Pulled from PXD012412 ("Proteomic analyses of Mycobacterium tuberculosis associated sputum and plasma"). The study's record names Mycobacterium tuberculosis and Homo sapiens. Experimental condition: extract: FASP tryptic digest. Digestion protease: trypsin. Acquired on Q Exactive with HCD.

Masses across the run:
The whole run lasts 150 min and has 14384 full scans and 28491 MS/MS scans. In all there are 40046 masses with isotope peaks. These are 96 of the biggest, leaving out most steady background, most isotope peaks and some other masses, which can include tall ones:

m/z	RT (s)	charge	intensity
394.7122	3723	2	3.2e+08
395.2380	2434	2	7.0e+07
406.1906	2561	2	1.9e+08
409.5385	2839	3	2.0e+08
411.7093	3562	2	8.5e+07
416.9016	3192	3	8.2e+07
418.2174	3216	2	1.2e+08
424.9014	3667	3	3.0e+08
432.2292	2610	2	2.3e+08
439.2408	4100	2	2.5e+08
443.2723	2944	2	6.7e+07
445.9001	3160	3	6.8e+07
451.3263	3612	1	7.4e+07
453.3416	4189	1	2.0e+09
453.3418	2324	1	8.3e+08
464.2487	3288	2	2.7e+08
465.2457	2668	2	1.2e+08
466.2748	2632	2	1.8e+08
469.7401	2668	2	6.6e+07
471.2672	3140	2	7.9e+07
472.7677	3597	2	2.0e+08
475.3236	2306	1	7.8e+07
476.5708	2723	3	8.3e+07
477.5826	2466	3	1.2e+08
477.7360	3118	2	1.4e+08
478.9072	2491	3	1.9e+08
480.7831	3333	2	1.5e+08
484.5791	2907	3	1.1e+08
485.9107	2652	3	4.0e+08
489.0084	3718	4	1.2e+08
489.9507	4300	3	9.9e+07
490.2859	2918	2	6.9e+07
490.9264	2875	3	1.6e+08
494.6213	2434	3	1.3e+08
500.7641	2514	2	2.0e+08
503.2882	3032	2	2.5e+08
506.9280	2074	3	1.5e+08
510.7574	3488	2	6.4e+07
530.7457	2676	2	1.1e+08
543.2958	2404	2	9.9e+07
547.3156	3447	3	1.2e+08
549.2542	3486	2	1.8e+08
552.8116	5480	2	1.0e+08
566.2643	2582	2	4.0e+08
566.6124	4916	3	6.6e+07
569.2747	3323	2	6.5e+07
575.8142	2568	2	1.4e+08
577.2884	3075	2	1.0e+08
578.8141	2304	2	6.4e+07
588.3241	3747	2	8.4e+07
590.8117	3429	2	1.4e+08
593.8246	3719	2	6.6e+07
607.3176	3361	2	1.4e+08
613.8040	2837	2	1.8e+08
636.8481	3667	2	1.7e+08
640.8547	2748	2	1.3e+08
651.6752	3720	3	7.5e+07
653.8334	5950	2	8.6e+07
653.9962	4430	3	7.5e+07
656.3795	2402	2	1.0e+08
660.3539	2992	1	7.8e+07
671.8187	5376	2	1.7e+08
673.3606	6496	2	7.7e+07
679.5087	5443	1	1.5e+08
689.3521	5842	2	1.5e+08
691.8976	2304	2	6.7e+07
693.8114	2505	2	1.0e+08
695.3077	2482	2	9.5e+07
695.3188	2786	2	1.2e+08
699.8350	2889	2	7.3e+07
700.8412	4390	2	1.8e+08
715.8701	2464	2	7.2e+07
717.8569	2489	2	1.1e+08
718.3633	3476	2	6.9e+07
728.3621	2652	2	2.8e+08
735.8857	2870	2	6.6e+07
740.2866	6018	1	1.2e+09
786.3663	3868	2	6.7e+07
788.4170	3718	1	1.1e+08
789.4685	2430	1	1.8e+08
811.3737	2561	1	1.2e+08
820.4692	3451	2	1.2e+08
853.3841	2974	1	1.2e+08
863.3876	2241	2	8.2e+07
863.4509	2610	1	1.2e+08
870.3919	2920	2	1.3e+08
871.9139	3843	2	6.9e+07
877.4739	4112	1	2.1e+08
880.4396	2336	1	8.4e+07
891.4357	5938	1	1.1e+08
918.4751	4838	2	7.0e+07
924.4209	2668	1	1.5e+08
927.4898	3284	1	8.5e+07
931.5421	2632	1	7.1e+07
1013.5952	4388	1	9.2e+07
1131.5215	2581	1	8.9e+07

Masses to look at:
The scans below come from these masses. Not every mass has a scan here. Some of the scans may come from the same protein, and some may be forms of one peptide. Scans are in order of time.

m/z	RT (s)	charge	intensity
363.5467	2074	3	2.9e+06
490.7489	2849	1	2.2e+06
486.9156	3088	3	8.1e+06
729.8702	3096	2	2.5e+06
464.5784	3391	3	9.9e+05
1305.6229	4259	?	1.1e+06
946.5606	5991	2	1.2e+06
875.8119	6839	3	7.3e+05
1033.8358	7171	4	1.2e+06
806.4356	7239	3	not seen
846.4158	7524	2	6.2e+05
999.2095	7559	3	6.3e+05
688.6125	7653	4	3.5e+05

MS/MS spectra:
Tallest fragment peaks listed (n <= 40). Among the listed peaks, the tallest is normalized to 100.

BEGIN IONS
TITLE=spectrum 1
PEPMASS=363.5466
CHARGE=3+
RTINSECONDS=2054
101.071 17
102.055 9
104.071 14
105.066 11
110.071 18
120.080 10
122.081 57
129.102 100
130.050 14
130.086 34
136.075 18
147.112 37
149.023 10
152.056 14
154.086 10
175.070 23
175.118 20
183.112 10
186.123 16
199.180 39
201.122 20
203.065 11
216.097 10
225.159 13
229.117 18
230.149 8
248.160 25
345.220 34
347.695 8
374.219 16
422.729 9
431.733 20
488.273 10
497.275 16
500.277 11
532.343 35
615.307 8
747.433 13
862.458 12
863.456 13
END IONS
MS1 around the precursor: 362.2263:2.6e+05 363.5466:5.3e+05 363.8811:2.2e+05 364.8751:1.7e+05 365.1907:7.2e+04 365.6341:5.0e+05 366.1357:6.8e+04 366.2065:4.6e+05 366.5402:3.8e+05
Best match: LLDSQGKVTK, probability 99%
Assigned peaks:
101.071: immonium Q
129.102: y1-H2O
130.086: y1-NH3
147.112: y1
199.180: a2
230.149: y2-H2O
248.160: y2
374.219: y7++
422.729: y8-H2O++
431.733: y8++
488.273: y9++
532.343: y5
747.433: y7
862.458: y8

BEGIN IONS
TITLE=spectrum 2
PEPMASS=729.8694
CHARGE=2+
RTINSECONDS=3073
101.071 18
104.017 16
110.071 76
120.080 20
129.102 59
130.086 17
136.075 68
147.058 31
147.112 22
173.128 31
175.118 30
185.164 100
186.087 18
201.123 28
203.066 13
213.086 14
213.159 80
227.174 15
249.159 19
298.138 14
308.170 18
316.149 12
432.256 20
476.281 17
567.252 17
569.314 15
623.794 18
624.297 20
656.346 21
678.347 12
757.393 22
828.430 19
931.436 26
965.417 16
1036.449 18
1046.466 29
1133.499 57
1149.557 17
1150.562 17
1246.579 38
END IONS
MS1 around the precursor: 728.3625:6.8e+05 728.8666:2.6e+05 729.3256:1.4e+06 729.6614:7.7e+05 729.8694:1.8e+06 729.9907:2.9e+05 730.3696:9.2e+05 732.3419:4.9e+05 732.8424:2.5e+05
Best match: LVLSDCATSHGSLR, probability 99%
Assigned peaks:
110.071: immonium H
173.128: LS-CO internal
175.118: y1
185.164: a2
201.123: LS internal
203.066: SD internal
213.159: b2
298.138: LSD-H2O internal
316.149: LSD internal
432.256: y4
567.252: y11++
569.314: y5
623.794: y12++
624.297: y12++ 13C
656.346: y6
757.393: y7
828.430: y8
931.436: y9
1046.466: y10
1133.499: y11
1246.579: y12

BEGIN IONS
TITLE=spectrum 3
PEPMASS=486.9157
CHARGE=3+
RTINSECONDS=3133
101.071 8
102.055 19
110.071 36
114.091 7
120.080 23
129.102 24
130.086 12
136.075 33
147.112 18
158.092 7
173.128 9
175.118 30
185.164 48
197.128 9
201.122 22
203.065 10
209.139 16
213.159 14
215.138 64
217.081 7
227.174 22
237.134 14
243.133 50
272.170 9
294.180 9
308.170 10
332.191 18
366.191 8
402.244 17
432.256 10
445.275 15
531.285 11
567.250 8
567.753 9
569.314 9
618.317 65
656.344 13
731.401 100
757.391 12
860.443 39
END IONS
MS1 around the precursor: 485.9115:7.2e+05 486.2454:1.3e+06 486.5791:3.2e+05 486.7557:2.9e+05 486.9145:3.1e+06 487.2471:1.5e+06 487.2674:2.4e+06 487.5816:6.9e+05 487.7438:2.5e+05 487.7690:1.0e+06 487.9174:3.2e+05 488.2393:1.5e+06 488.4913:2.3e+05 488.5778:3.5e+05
Same neutral mass as scan 2, at another charge. Shared peaks include scan 2's b2, y1, y4, y5, y6, y7 and y11++.
Best match: LVLSDCATSHGSLR, probability 99%
Assigned peaks:
110.071: immonium H
158.092: y1-NH3
175.118: y1
185.164: a2
213.159: b2
432.256: y4
567.250: y11++
567.753: y11++ 13C
569.314: y5
656.344: y6
757.391: y7

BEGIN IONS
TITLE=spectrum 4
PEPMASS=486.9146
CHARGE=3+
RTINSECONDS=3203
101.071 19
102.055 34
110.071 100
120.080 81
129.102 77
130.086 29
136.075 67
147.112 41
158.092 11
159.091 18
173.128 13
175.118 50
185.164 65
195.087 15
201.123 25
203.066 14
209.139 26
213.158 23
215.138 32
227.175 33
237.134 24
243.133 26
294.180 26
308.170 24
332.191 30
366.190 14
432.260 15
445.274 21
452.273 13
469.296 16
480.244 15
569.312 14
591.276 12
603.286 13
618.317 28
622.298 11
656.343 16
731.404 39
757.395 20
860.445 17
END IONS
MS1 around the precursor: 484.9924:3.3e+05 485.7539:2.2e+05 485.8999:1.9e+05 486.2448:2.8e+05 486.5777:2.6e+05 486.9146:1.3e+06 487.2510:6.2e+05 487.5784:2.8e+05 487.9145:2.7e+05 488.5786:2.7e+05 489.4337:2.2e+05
The same neutral mass as scan 2, at another charge, but 2 min later. The peaks in common include that scan's b2, y1, y4, y5, y6 and y7.
Best match: LVLSDCATSHGSLR, probability 90%
Assigned peaks:
110.071: immonium H
158.092: y1-NH3
175.118: y1
185.164: a2
213.158: b2
432.260: y4
569.312: y5
656.343: y6
757.395: y7

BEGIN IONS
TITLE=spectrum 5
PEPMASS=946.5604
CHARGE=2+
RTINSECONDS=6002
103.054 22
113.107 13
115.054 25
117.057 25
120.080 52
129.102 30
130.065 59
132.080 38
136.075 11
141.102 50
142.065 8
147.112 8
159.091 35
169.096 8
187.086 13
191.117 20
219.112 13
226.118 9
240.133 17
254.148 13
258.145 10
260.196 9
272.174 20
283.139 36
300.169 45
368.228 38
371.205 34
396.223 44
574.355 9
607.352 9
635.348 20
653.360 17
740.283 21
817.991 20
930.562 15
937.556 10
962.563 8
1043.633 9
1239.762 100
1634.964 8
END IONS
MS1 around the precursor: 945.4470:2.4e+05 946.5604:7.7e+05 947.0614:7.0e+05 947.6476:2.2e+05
Best match: EKPAGGIPVLGSLVNTVLK, probability 90%
Assigned peaks:
129.102: y1-H2O
147.112: y1
226.118: PAG internal
240.133: b2-H2O
258.145: b2
260.196: y2
283.139: PAGG internal
396.223: PAGGI internal
574.355: y5
635.348: b7-H2O
653.360: b7
817.991: y17++
930.562: y9
937.556: parent-H2O++
962.563: b10
1043.633: y10
1239.762: y12
1634.964: y17

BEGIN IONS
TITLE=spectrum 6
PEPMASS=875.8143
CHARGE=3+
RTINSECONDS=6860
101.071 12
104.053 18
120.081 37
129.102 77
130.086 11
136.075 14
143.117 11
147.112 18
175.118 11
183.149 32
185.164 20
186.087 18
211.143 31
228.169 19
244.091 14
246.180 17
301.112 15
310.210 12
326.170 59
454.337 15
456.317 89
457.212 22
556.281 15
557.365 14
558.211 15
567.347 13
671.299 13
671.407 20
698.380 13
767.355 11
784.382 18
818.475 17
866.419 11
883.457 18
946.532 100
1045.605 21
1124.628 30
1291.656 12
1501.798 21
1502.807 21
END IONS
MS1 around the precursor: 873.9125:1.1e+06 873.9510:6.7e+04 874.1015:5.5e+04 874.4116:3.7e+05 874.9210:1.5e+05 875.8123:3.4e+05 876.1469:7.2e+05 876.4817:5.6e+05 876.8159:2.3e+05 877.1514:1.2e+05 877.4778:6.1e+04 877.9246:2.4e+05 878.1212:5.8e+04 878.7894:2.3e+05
Best match: ANDQELLVKIPLDMVAGFNTPLVK, probability 99%
Assigned peaks:
101.071: immonium Q
104.053: immonium M
120.081: immonium F
129.102: y1-H2O
130.086: y1-NH3
147.112: y1
183.149: IP-CO internal
186.087: b2
211.143: IP internal
228.169: y2-H2O
244.091: DQ internal
246.180: y2
301.112: b3
310.210: PLV internal
326.170: PLD internal
454.337: LLVK internal
456.317: y4
457.212: PLDM internal
556.281: PLDMV internal
557.365: y5
558.211: b5
671.299: b6
671.407: y6
767.355: b7-NH3
784.382: b7
818.475: y7
866.419: b8-NH3
883.457: b8
946.532: y9
1045.605: y10
1124.628: b10
1501.798: y14
1502.807: y14 13C

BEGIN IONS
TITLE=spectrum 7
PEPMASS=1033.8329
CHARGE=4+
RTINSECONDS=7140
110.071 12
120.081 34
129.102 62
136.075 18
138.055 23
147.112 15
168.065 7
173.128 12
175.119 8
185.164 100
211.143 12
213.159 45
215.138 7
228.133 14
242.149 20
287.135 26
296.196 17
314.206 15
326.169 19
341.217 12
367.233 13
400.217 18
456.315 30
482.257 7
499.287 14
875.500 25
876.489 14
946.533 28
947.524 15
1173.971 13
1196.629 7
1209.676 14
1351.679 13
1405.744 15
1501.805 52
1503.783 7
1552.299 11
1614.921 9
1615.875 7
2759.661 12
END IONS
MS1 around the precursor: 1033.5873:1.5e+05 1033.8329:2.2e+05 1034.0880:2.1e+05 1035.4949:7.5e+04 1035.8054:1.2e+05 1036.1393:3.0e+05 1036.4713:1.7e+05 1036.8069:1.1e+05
Best match: VITANILQLQVKPSAN[Deamidated]DQELLVKIPLDMVAGFNTPLVK selected as M+1, probability 55%; else VITANILQLQVKPSANDQELLVKIPLDMVAGFNTPLVK selected as M+2, probability 15%; else VITANILQLQVKPSANDQ[Deamidated]ELLVKIPLDMVAGFNTPLVK selected as M+1, probability 15%; else none of these, probability 15%
The 1 Da shift has two readings: isotope or deamidation.
Assigned peaks (best match):
120.081: immonium F
129.102: y1-H2O
147.112: y1
185.164: a2
211.143: IP internal
213.159: b2
215.138: IT internal
228.133: NI internal
242.149: LQ internal
287.135: TAN internal
296.196: b3-H2O
314.206: b3
326.169: PLD internal
341.217: NIL internal
367.233: b4-H2O
400.217: ITAN internal
456.315: y4
482.257: b5-NH3
499.287: b5
875.500: y8
946.533: y9
1173.971: y32+++
1405.744: y26++
1501.805: y14

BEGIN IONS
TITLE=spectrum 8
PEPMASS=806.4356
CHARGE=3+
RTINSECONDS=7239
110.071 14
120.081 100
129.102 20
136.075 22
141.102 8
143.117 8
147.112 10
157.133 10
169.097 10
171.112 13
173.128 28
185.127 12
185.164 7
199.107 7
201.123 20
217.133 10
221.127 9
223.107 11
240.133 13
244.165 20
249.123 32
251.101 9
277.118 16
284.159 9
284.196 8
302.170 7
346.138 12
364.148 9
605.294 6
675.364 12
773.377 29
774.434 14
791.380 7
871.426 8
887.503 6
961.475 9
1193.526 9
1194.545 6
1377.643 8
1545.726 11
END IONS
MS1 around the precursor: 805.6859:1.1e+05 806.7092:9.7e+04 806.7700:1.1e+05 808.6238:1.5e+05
Best match: SLTMPTLDNIPFSLIVSQDVVK, probability 90%
Assigned peaks:
120.081: immonium F
129.102: y1-H2O
147.112: y1
173.128: y3++
201.123: b2
284.159: b3-H2O
302.170: b3
675.364: y6
774.434: y7

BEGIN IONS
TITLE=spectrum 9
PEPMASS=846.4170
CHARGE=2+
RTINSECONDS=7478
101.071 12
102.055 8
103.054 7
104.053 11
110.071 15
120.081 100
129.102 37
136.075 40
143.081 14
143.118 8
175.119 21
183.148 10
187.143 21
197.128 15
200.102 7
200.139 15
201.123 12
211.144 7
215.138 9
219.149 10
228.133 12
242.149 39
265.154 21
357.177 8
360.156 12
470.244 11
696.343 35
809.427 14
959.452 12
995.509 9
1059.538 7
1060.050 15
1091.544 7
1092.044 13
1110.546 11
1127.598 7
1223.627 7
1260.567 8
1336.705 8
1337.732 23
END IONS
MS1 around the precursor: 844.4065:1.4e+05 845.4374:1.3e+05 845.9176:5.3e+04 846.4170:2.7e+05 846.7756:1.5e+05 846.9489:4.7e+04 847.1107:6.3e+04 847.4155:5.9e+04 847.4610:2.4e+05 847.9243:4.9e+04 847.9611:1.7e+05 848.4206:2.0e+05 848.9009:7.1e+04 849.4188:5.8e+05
Best match: TIVEFHMTTEAQATI, probability 30%; else none of these, probability 70%
Assigned peaks:
101.071: immonium Q
102.055: immonium E
104.053: immonium M
110.071: immonium H
120.081: immonium F
187.143: a2
197.128: b2-H2O
215.138: b2
959.452: b8

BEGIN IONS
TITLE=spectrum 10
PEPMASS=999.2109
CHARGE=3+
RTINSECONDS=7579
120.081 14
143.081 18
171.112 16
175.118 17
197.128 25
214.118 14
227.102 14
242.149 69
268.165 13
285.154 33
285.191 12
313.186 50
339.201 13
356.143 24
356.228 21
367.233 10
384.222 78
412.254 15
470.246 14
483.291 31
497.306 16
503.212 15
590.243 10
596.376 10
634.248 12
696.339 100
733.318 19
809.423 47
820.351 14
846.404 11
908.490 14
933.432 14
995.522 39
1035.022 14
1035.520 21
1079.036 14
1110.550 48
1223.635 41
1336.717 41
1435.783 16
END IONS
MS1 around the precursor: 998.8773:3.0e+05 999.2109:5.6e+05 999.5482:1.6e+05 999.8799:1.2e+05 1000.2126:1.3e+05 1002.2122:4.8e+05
Best match: AAVAAVLSPEEFMVLLDSVLPESAHRLK selected as M+3, probability 60%; else none of these, probability 40%
Assigned peaks:
120.081: immonium F
143.081: b2
242.149: b3
285.191: a4
313.186: b4
356.143: PEE internal
356.228: a5
384.222: b5
483.291: b6
503.212: PEEF internal
596.376: b7
634.248: PEEFM internal
733.318: PEEFMV internal

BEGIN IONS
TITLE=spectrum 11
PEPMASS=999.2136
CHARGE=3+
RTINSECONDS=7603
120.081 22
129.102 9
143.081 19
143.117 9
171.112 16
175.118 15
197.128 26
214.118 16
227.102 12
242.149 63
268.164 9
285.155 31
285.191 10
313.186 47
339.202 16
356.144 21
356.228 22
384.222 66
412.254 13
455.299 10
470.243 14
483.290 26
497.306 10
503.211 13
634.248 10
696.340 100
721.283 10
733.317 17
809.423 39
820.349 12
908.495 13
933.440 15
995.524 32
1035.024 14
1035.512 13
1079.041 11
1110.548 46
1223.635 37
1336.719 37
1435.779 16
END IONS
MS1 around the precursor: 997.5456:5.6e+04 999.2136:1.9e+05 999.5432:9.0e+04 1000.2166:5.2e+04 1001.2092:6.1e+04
Best match: AAVAAVLSPEEFMVLLDSVLPESAHRLK selected as M+3, probability 60%; else none of these, probability 40%
Assigned peaks:
120.081: immonium F
129.102: y1-H2O
143.081: b2
242.149: b3
285.191: a4
313.186: b4
356.144: PEE internal
356.228: a5
384.222: b5
455.299: a6
483.290: b6
503.211: PEEF internal
634.248: PEEFM internal
733.317: PEEFMV internal

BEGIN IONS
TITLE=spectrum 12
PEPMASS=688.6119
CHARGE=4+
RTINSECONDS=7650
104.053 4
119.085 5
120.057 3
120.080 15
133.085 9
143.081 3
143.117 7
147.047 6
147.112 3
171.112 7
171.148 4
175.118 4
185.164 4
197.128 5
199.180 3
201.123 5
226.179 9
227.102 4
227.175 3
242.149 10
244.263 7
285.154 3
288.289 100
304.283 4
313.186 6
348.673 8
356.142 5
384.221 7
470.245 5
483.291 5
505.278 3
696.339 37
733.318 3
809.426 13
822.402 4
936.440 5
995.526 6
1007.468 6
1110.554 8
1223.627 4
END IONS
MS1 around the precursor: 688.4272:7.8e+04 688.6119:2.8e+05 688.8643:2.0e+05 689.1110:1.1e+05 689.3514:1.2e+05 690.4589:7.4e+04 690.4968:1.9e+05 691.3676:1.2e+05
Best match: AAVAAVLSPEEFMVLLDSVLPESAHR, probability 90%
Assigned peaks:
104.053: immonium M
120.080: immonium F
143.081: b2
175.118: y1
242.149: b3
313.186: b4
348.673: y6++
356.142: PEE internal
384.221: b5
470.245: y4
483.291: b6
696.339: y6
733.318: PEEFMV internal
809.426: y7
995.526: y9
1110.554: y10
1223.627: y11

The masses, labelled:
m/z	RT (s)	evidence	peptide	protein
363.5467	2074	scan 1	LLDSQGKVTK	BPIFB1
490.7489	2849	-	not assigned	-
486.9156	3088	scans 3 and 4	LVLSDCATSHGSLR	BPIFB1
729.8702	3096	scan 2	LVLSDCATSHGSLR	BPIFB1
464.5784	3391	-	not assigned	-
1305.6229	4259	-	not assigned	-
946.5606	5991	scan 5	EKPAGGIPVLGSLVNTVLK	BPIFB1
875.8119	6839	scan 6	ANDQELLVKIPLDMVAGFNTPLVK	BPIFB1
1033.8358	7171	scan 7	VITANILQLQVKPSAN[Deamidated]DQELLVKIPLDMVAGFNTPLVK selected as M+1 (uncertain)	BPIFB1, if the peptide is right
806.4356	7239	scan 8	SLTMPTLDNIPFSLIVSQDVVK	BPIFB1
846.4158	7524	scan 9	TIVEFHMTTEAQATI (only a guess)	BPIFB1, if the peptide is right
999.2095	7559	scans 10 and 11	AAVAAVLSPEEFMVLLDSVLPESAHRLK selected as M+3 (uncertain)	BPIFB1, if the peptide is right
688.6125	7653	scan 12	AAVAAVLSPEEFMVLLDSVLPESAHR	BPIFB1

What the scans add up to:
- Scans 1, 2, 3, 4, 5, 6, 8 and 12: 6 peptides of BPI fold-containing family B member 1 (BPIFB1, Q8TDL5). These scans cover residues 64-82, 103-126, 153-166, 252-261 and 269-316 of its 484 residues. Scans 7, 9, 10 and 11 may belong here too.